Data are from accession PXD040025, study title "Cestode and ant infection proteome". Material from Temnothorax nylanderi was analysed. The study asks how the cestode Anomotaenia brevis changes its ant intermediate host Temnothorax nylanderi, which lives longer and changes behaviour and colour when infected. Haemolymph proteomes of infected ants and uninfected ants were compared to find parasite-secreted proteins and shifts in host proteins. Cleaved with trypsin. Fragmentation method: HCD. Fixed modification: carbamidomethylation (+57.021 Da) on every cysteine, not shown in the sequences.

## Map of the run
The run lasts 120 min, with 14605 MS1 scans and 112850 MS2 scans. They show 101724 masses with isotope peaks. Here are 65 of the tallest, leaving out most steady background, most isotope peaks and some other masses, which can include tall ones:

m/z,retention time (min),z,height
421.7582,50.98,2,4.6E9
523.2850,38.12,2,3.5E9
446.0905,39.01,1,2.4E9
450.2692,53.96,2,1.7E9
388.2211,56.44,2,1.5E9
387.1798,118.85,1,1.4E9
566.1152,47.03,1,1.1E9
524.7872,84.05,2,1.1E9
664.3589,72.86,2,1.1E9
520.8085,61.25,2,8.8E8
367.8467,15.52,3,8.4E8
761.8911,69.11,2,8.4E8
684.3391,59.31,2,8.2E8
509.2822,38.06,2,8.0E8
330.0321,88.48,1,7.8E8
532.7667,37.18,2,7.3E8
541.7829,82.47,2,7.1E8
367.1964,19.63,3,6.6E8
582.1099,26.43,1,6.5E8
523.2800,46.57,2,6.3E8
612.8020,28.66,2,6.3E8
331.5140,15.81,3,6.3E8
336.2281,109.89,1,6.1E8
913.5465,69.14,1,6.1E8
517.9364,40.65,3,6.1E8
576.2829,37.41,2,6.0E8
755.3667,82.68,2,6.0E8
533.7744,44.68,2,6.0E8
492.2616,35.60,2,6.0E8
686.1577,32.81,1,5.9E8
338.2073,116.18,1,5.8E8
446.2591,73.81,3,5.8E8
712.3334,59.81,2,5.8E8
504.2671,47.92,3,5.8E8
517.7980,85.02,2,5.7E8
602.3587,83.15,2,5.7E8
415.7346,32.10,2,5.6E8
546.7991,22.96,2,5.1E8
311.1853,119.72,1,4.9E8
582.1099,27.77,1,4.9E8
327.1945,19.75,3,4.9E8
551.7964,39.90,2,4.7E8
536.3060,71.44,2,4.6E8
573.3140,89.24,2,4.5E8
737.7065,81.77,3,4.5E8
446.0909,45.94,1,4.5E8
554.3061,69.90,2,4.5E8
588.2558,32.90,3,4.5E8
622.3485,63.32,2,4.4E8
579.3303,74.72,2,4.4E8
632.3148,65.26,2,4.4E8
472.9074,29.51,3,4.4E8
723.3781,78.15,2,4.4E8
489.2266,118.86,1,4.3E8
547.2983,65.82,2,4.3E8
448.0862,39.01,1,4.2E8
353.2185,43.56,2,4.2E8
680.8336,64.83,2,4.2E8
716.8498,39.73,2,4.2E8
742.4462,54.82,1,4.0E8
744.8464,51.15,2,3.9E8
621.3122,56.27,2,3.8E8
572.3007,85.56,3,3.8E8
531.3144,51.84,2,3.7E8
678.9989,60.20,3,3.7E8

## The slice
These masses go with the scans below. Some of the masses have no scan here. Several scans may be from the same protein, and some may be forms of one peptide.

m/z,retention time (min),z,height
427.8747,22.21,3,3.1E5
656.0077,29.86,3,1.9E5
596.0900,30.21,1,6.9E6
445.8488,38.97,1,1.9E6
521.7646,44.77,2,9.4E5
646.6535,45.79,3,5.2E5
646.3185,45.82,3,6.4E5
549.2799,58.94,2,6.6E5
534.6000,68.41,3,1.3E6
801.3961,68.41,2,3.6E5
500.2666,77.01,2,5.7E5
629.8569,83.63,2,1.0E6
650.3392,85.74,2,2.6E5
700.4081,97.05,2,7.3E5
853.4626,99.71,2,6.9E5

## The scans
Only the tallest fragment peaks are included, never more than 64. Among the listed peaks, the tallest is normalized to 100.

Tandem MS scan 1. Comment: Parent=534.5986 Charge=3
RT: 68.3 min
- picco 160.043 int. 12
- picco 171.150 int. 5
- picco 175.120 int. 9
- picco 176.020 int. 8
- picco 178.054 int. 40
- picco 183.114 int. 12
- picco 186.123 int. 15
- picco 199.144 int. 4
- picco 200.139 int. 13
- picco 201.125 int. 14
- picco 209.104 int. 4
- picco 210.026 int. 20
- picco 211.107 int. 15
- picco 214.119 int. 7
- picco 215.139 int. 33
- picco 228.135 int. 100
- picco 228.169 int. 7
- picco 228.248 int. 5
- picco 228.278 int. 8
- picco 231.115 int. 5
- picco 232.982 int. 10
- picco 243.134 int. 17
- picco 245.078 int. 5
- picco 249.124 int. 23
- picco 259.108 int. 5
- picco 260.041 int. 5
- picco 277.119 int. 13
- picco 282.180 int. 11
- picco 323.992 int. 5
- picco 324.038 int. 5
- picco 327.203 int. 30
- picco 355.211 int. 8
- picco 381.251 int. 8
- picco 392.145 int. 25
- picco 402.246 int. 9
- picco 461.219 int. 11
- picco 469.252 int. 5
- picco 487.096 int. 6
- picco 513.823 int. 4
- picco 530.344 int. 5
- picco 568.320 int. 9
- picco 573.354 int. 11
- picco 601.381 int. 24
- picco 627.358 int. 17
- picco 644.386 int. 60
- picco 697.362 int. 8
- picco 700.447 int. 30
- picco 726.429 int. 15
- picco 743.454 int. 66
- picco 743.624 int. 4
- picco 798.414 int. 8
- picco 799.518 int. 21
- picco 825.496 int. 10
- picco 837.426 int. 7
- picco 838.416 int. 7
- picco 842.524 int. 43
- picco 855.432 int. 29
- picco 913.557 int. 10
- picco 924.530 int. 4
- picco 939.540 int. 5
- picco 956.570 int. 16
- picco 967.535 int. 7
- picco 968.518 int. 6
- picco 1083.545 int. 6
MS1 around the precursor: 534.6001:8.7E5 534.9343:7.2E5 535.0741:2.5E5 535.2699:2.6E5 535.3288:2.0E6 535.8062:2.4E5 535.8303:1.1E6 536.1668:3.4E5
Annotation: 355.211 -> y3 +HAK, 469.252 -> y4 +N, 568.320 -> y5 +V, 697.362 -> y6 +E, 798.414 -> y7 +T, 855.432 -> y8 +G, 968.518 -> y9 +I, 1083.545 -> y10 +D, 243.134 -> b2 +LE, 200.139 -> y2-H2O, 201.125 -> y2-NH3, 837.426 -> y8-H2O, 215.139 -> a2
Putative IDs:
1. LEFEDIGTEVNHAK [99%]
From: Poly(U)-specific endoribonuclease-like protein (DBV15_05487, A0A4S2KBN5, Temnothorax longispinosus)

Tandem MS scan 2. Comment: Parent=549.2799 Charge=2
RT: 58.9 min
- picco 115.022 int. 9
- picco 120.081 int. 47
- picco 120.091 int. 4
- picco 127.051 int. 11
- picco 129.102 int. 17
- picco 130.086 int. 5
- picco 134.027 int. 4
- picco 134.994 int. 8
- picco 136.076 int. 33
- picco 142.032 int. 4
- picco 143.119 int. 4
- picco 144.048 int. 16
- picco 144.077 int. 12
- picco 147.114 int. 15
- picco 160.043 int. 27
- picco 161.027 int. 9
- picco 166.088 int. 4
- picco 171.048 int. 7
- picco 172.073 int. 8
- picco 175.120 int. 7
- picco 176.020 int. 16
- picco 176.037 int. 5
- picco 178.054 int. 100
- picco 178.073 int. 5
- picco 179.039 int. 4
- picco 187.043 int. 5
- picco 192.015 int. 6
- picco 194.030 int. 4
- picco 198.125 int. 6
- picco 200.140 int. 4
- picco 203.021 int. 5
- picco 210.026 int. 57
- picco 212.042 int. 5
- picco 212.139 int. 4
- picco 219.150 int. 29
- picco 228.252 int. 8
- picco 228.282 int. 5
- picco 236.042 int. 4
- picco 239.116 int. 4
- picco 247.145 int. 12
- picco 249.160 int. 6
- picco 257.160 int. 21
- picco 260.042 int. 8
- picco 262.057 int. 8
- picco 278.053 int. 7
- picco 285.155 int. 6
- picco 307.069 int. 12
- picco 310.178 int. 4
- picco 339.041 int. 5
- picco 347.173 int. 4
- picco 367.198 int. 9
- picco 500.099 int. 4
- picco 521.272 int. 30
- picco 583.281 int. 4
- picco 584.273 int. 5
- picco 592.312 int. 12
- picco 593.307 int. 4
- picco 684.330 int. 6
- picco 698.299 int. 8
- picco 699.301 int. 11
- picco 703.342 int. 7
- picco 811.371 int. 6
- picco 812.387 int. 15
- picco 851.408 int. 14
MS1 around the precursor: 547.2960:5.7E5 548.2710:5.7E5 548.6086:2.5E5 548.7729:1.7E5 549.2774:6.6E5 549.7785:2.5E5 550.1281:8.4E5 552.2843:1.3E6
Annotation: 147.114 -> y1 +K, 310.178 -> y2 +Y, 367.198 -> y3 +G, 521.272 -> y5 +PG, 592.312 -> y6 +A, 851.408 -> y8 +MQ, 247.145 -> b2 +FV, 129.102 -> y1-H2O, 130.086 -> y1-NH3, 703.342 -> y7-NH3, 219.150 -> a2, 120.081 -> imm F, 136.076 -> imm Y
Putative IDs:
1. FVMQAPGGYK [85%]
From: Poly(U)-specific endoribonuclease-like protein (DBV15_05487, A0A4S2KBN5, Temnothorax longispinosus)

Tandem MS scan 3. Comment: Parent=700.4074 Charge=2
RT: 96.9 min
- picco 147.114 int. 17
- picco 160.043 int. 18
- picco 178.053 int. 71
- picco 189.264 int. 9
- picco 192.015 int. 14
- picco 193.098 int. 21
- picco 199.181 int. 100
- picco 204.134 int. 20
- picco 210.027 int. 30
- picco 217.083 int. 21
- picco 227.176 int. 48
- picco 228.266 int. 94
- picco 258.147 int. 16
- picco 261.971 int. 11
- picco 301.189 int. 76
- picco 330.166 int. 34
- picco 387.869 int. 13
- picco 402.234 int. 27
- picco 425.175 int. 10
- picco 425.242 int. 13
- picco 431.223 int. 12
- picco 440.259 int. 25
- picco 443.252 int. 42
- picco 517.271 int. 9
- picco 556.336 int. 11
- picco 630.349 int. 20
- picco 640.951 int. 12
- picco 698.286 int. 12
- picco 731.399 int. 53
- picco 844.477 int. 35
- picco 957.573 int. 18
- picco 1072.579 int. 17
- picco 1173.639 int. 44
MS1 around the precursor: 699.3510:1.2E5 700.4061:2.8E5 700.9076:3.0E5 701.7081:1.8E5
Annotation: 147.114 -> y1 +K, 204.134 -> y2 +G, 301.189 -> y3 +P, 402.234 -> y4 +T, 517.271 -> y5 +D, 630.349 -> y6 +L, 731.399 -> y7 +T, 844.477 -> y8 +I, 957.573 -> y9 +L, 1072.579 -> y10 +D, 1173.639 -> y11 +T, 227.176 -> b2 +IL, 443.252 -> b4 +TD, 556.336 -> b5 +L, 425.242 -> b4-H2O, 199.181 -> a2, 217.083 -> int TD, 330.166 -> int LTD
Putative IDs:
1. ILTDLITLDTPGK [99%]
From: Poly(U)-specific endoribonuclease-like protein (DBV15_05487, A0A4S2KBN5, Temnothorax longispinosus)

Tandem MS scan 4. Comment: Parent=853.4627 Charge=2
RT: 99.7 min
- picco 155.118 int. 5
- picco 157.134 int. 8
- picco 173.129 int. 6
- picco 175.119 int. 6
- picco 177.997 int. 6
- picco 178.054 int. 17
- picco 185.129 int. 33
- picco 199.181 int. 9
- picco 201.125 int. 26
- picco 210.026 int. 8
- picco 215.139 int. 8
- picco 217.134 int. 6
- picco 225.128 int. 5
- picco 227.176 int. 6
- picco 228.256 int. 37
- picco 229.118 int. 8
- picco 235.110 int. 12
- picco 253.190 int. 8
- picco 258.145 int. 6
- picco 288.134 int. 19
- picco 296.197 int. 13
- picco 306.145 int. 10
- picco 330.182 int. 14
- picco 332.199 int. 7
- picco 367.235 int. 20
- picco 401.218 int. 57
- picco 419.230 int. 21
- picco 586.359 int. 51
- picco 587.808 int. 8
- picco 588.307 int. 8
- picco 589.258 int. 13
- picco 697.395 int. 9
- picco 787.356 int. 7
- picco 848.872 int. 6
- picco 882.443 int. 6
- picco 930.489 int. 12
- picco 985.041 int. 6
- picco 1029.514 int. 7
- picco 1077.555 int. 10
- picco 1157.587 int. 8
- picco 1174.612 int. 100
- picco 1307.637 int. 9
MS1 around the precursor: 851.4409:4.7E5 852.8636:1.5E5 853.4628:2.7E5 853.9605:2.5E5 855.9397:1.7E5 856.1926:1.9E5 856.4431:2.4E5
Annotation: 586.359 -> y5, 930.489 -> y8 +SEQ, 1077.555 -> y9 +F, 1174.612 -> y10 +P, 587.808 -> y10²⁺, 185.129 -> b2 +IA, 332.199 -> b3 +F, 419.230 -> b4 +S, 258.145 -> y2-NH3, 697.395 -> y6-NH3, 1157.587 -> y10-NH3, 401.218 -> b4-H2O, 157.134 -> a2, 173.129 -> int SI-CO, 201.125 -> int SI, 215.139 -> int TI, 235.110 -> int FS, 288.134 -> int AFS-H2O, 306.145 -> int AFS, 588.307 -> y10²⁺ iso1
Putative IDs:
1. IAFSIPFSEQPTIQK [98%]
From: Poly(U)-specific endoribonuclease-like protein (DBV15_05487, A0A4S2KBN5, Temnothorax longispinosus)

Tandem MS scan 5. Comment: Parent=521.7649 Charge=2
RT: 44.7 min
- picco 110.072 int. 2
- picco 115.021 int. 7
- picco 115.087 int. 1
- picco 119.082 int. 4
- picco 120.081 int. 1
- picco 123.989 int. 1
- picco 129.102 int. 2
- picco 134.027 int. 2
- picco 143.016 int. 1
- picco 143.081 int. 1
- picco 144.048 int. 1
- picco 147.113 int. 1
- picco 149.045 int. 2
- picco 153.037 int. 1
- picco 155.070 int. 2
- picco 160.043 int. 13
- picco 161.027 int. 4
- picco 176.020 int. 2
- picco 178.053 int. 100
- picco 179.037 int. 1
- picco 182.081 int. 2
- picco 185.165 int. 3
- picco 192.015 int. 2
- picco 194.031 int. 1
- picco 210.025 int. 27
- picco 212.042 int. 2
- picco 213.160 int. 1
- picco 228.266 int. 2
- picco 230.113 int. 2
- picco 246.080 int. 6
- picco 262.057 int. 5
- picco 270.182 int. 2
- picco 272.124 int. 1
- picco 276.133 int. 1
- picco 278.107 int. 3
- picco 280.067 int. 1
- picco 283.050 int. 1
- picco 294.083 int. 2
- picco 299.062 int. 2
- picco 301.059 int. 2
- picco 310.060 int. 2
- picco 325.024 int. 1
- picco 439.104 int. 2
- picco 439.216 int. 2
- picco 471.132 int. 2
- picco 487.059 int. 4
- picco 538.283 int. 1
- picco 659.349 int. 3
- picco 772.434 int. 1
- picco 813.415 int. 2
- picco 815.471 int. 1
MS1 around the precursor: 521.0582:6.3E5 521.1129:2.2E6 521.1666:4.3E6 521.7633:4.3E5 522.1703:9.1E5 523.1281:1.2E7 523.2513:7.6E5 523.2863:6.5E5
Annotation: 147.113 -> y1 +K, 439.216 -> y3 +YE, 538.283 -> y4 +V, 813.415 -> y6 +FQ, 230.113 -> b2 +TQ, 129.102 -> y1-H2O, 120.081 -> imm F
Putative IDs:
1. TQFQVYEK [40%]
From: Carboxypeptidase (LOC112451612, A0A6J1PC70, Temnothorax curvispinosus), if the peptide is right

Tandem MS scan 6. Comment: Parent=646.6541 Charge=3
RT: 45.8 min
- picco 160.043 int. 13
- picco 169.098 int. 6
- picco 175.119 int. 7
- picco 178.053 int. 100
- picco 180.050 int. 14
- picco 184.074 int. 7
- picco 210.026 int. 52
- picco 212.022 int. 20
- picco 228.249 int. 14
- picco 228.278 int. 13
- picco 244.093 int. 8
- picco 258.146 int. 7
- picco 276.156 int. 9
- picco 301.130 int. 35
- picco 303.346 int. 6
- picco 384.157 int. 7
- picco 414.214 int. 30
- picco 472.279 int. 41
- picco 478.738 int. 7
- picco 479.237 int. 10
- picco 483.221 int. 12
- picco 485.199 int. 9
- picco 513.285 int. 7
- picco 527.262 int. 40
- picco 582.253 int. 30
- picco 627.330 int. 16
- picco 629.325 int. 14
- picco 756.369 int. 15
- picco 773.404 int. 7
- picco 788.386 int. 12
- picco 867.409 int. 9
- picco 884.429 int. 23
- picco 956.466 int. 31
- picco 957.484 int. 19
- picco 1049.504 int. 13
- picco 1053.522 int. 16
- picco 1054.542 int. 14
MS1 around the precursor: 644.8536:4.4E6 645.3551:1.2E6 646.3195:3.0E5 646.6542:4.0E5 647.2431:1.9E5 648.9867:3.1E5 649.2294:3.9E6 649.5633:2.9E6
Annotation: 276.156 -> y2 +EK, 472.279 -> y4 +PV, 788.386 -> y7 +NSD, 956.466 -> y9 +PA, 478.738 -> y9²⁺, 1053.522 -> y10 +P, 527.262 -> y10²⁺, 301.130 -> b2 +YH, 414.214 -> b3 +I, 513.285 -> b4 +V, 627.330 -> b5 +N, 756.369 -> b6 +E, 884.429 -> b7 +Q, 258.146 -> y2-H2O, 867.409 -> b7-NH3, 169.098 -> int PA, 244.093 -> int NE, 485.199 -> int PANSD, 582.253 -> int PPANSD, 479.237 -> y9²⁺ iso1
Putative IDs:
1. YHIVNEQPPANSDPVEK with an M+1 precursor [99%]
From: Poly(U)-specific endoribonuclease-like protein (DBV15_05487, A0A4S2KBN5, Temnothorax longispinosus)

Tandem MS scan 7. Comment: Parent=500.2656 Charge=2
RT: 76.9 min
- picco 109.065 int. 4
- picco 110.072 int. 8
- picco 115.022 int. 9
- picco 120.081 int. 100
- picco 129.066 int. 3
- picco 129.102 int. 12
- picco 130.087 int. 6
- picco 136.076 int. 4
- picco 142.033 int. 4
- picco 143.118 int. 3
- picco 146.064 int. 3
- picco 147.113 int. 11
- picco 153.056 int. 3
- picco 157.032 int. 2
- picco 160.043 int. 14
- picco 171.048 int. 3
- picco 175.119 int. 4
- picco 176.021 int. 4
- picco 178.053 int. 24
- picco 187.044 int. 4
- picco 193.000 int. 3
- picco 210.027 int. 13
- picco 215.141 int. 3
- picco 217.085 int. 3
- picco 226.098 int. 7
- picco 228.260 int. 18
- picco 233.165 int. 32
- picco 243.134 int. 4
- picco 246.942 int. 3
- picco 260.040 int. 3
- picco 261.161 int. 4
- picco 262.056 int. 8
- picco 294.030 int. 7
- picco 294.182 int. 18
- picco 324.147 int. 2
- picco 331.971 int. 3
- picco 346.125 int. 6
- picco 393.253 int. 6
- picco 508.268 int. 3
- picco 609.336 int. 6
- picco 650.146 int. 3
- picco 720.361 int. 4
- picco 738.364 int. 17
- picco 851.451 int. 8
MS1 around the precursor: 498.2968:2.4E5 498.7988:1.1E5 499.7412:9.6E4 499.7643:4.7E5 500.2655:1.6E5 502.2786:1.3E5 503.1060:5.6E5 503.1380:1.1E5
Annotation: 147.113 -> y1 +K, 294.182 -> y2 +F, 393.253 -> y3 +V, 508.268 -> y4 +D, 609.336 -> y5 +T, 738.364 -> y6 +E, 851.451 -> y7 +L, 261.161 -> b2 +FL, 129.102 -> y1-H2O, 130.087 -> y1-NH3, 720.361 -> y6-H2O, 233.165 -> a2, 215.141 -> int LE-CO, 243.134 -> int LE, 346.125 -> int ETD, 120.081 -> imm F
Putative IDs:
1. FLETDVFK with an M+1 precursor [99%]
From: Poly(U)-specific endoribonuclease-like protein (DBV15_05487, A0A4S2KBN5, Temnothorax longispinosus)

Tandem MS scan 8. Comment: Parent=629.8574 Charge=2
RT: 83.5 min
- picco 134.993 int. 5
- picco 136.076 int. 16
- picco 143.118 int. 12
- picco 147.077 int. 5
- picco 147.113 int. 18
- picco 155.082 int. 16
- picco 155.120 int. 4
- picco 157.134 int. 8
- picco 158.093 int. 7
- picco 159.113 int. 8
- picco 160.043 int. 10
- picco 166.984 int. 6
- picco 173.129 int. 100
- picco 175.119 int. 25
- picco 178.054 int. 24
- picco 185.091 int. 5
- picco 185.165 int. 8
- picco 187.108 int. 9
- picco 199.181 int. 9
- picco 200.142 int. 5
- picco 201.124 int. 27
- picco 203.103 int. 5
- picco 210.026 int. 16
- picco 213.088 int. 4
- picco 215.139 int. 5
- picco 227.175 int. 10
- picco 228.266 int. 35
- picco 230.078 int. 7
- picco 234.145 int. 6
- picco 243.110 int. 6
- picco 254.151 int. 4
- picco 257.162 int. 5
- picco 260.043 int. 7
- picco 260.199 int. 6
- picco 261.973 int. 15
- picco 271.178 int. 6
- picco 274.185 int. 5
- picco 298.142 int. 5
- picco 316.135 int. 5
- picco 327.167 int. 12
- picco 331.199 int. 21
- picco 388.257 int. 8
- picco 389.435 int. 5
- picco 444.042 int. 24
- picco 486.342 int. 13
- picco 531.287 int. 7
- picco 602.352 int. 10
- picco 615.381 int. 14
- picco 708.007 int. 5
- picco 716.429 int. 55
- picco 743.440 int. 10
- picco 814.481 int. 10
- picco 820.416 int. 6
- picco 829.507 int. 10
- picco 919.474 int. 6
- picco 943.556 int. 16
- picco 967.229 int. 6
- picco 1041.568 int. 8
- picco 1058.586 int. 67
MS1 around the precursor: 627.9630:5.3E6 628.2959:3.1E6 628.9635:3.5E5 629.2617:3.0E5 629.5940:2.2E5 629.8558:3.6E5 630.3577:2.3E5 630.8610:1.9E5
Annotation: 175.119 -> y1 +R, 274.185 -> y2 +V, 486.342 -> y4 +VL, 615.381 -> y5 +E, 716.429 -> y6 +T, 829.507 -> y7 +L, 943.556 -> y8 +N, 1058.586 -> y9 +D, 201.124 -> b2 +TV, 158.093 -> y1-NH3, 257.162 -> y2-NH3, 1041.568 -> y9-NH3, 298.142 -> b3-H2O, 173.129 -> a2, 215.139 -> int LT, 230.078 -> int DN
Putative IDs:
1. TVDNLTEVLVR [99%]
From: Carboxypeptidase (LOC112451612, A0A6J1PC70, Temnothorax curvispinosus)

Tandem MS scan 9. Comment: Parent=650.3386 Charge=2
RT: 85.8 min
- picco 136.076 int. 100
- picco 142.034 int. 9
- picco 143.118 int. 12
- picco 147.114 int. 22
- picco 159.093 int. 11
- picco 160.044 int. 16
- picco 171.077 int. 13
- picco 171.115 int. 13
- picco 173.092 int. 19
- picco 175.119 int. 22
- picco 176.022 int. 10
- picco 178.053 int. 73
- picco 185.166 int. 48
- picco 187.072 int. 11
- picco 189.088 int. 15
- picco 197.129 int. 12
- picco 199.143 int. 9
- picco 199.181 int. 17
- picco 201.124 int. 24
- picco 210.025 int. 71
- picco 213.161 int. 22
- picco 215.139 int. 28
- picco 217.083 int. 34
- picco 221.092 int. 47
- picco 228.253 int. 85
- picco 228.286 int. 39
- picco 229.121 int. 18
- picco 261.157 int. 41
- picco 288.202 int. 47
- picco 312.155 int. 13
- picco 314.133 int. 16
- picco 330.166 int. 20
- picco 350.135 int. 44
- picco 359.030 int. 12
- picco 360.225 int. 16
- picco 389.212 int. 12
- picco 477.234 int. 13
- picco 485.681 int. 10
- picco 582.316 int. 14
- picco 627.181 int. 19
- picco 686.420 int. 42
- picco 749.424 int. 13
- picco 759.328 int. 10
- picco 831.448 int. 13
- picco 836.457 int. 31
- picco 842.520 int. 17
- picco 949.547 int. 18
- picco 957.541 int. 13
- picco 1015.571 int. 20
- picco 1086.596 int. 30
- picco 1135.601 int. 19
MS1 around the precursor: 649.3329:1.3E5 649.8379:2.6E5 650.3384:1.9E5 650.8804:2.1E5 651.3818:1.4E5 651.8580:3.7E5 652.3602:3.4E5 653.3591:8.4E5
Annotation: 147.114 -> y1 +K, 261.157 -> y2 +N, 360.225 -> y3 +V, 749.424 -> y6 +ELF, 836.457 -> y7 +S, 949.547 -> y8 +I, 1135.601 -> y10 +GE, 221.092 -> b2 +YG, 350.135 -> b3 +E, 312.155 -> int EIS-H2O, 330.166 -> int EIS, 477.234 -> int SELF, 136.076 -> imm Y
Putative IDs:
1. YGEISELFVNK with an M+1 precursor [99%]
From: Protein no-on-transient A-like (LOC112463843, A0A6J1QUJ2, Temnothorax curvispinosus)

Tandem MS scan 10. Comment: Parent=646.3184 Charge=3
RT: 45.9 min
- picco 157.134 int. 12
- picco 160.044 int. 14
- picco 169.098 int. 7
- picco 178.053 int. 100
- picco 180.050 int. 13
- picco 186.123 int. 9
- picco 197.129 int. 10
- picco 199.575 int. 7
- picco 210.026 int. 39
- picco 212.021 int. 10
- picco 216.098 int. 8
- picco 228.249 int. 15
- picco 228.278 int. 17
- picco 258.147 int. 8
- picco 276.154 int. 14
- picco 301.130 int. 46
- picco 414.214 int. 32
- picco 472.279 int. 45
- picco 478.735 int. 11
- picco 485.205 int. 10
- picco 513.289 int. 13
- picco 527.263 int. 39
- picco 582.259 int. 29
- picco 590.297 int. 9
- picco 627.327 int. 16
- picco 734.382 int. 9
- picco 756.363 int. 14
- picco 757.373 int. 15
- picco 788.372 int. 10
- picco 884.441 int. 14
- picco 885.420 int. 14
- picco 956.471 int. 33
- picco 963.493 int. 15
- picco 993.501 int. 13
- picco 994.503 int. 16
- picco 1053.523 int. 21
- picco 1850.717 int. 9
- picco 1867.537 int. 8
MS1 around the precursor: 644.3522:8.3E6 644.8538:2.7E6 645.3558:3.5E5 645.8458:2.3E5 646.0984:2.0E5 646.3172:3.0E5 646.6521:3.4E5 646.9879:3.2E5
Annotation: 276.154 -> y2 +EK, 472.279 -> y4 +PV, 788.372 -> y7 +NSD, 956.471 -> y9 +PA, 478.735 -> y9²⁺, 1053.523 -> y10 +P, 527.263 -> y10²⁺, 301.130 -> b2 +YH, 414.214 -> b3 +I, 513.289 -> b4 +V, 627.327 -> b5 +N, 756.363 -> b6 +E, 884.441 -> b7 +Q, 258.147 -> y2-H2O, 169.098 -> int PA, 197.129 -> int PV
Putative IDs:
1. YHIVNEQPPANSDPVEK [99%]
From: Poly(U)-specific endoribonuclease-like protein (DBV15_05487, A0A4S2KBN5, Temnothorax longispinosus)

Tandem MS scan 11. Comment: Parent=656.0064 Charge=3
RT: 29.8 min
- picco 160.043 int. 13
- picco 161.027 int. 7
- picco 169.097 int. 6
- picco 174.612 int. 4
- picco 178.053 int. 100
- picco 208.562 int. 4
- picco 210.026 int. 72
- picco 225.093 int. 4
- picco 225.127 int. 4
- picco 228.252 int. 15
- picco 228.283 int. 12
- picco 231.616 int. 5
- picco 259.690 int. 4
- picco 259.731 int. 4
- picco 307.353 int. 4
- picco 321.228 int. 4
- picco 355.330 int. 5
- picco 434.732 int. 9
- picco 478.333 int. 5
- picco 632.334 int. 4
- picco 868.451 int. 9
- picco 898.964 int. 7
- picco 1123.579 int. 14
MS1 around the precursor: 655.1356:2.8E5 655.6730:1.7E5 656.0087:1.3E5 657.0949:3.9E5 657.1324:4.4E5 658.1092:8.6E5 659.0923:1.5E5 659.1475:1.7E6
Annotation: 868.451 -> y8, 434.732 -> y8²⁺, 1123.579 -> y11 +PSA, 898.964 -> y18²⁺, 169.097 -> b2 +AP
Putative IDs:
1. APSGTSNVKPSAPVSDHVSK with an M+1 precursor [60%]
From: Poly(U)-specific endoribonuclease-like protein (DBV15_05487, A0A4S2KBN5, Temnothorax longispinosus), if the peptide is right

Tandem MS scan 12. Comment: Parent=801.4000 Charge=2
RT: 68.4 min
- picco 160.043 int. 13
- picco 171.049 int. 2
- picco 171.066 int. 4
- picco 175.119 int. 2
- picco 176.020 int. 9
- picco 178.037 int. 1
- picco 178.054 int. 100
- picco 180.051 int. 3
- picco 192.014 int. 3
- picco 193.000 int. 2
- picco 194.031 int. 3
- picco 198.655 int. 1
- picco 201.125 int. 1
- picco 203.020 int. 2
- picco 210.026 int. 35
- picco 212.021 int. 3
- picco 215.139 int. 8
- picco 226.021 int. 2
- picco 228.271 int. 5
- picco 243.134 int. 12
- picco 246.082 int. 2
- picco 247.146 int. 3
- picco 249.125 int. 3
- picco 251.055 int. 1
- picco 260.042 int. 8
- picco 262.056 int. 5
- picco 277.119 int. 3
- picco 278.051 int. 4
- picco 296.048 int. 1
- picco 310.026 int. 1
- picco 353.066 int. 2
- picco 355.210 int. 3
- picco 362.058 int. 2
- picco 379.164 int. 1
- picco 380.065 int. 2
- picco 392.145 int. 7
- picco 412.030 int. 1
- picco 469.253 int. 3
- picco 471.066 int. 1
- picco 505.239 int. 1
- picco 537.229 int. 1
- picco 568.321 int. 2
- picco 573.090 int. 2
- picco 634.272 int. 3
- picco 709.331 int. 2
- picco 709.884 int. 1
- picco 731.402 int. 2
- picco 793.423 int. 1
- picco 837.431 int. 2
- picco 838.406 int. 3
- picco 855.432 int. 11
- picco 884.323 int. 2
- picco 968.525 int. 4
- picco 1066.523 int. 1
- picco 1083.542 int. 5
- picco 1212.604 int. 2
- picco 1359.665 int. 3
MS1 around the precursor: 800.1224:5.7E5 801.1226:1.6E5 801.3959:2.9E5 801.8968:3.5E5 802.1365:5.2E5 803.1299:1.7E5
The same neutral mass as scan 1, in a different charge state and at about the same time. Shared peaks include that scan's b2, y3, y4, y5, y8, y9 and y10.
Annotation: 355.210 -> y3 +HAK, 469.253 -> y4 +N, 568.321 -> y5 +V, 855.432 -> y8 +GTE, 968.525 -> y9 +I, 1083.542 -> y10 +D, 1212.604 -> y11 +E, 1359.665 -> y12 +F, 243.134 -> b2 +LE, 634.272 -> b5 +FED, 201.125 -> y2-NH3, 837.431 -> y8-H2O, 838.406 -> y8-NH3, 1066.523 -> y10-NH3, 215.139 -> a2, 392.145 -> int FED
Putative IDs:
1. LEFEDIGTEVNHAK [90%]
From: Poly(U)-specific endoribonuclease-like protein (DBV15_05487, A0A4S2KBN5, Temnothorax longispinosus)

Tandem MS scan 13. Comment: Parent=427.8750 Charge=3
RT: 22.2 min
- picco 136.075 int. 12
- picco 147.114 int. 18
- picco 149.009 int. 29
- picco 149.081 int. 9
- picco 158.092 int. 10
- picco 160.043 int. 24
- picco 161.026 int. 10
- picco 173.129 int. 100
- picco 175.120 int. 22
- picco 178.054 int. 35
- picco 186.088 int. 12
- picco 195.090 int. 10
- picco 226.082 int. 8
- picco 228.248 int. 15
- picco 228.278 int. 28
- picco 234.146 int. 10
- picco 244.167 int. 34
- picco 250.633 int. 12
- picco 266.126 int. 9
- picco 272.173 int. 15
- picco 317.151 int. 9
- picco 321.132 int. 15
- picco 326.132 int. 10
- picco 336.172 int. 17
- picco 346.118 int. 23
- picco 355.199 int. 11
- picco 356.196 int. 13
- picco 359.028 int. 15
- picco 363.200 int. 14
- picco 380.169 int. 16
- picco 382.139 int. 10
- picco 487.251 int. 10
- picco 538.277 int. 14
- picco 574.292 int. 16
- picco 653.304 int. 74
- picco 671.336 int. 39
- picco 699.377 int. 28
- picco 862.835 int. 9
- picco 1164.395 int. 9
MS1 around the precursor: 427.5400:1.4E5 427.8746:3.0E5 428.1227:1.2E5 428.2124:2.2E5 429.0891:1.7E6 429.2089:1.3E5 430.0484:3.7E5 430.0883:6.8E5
Annotation: 147.114 -> y1 +K, 244.167 -> y2 +P, 487.251 -> y4 +DQ, 574.292 -> y5 +S, 671.336 -> y6 +P, 336.172 -> y6²⁺, 186.088 -> b2 +NA, 380.169 -> b4 +GH, 355.199 -> y3-NH3, 226.082 -> b3-NH3, 158.092 -> a2, 266.126 -> int AGH, 326.132 -> int GHM
Putative IDs:
1. NAGHMVPSDQPK with an M+1 precursor [99%]
From: Carboxypeptidase (LOC112451612, A0A6J1PC70, Temnothorax curvispinosus)

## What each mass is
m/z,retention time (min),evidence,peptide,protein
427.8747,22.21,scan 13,NAGHMVPSDQPK with an M+1 precursor,Carboxypeptidase (A0A6J1PC70)
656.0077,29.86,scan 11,APSGTSNVKPSAPVSDHVSK with an M+1 precursor (uncertain),"Poly(U)-specific endoribonuclease-like protein (A0A4S2KBN5), if the peptide is right"
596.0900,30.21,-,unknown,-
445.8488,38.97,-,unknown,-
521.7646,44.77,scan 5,TQFQVYEK (only a guess),"Carboxypeptidase (A0A6J1PC70), if the peptide is right"
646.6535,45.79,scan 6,YHIVNEQPPANSDPVEK with an M+1 precursor,Poly(U)-specific endoribonuclease-like protein (A0A4S2KBN5)
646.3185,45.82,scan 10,YHIVNEQPPANSDPVEK,Poly(U)-specific endoribonuclease-like protein (A0A4S2KBN5)
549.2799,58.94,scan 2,FVMQAPGGYK,Poly(U)-specific endoribonuclease-like protein (A0A4S2KBN5)
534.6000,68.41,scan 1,LEFEDIGTEVNHAK,Poly(U)-specific endoribonuclease-like protein (A0A4S2KBN5)
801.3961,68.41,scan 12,LEFEDIGTEVNHAK,Poly(U)-specific endoribonuclease-like protein (A0A4S2KBN5)
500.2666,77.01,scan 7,FLETDVFK with an M+1 precursor,Poly(U)-specific endoribonuclease-like protein (A0A4S2KBN5)
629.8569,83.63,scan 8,TVDNLTEVLVR,Carboxypeptidase (A0A6J1PC70)
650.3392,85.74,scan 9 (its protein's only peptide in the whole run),YGEISELFVNK with an M+1 precursor,Protein no-on-transient A-like (A0A6J1QUJ2) (rests on one peptide)
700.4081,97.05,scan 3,ILTDLITLDTPGK,Poly(U)-specific endoribonuclease-like protein (A0A4S2KBN5)
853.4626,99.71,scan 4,IAFSIPFSEQPTIQK,Poly(U)-specific endoribonuclease-like protein (A0A4S2KBN5)

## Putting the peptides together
- Scans 1, 2, 3, 4, 6, 7, 10 and 12: 6 peptides of Poly(U)-specific endoribonuclease-like protein (DBV15_05487, A0A4S2KBN5, Temnothorax longispinosus). These scans cover residues 114-140, 182-195, 200-214, 223-235 and 1556-1563 of its 1729 residues. Scan 11 may belong here too.
- Scans 8 and 13: 2 peptides of Carboxypeptidase (LOC112451612, A0A6J1PC70, Temnothorax curvispinosus). These scans cover residues 434-456 of its 471 residues. Scan 5 may belong here too.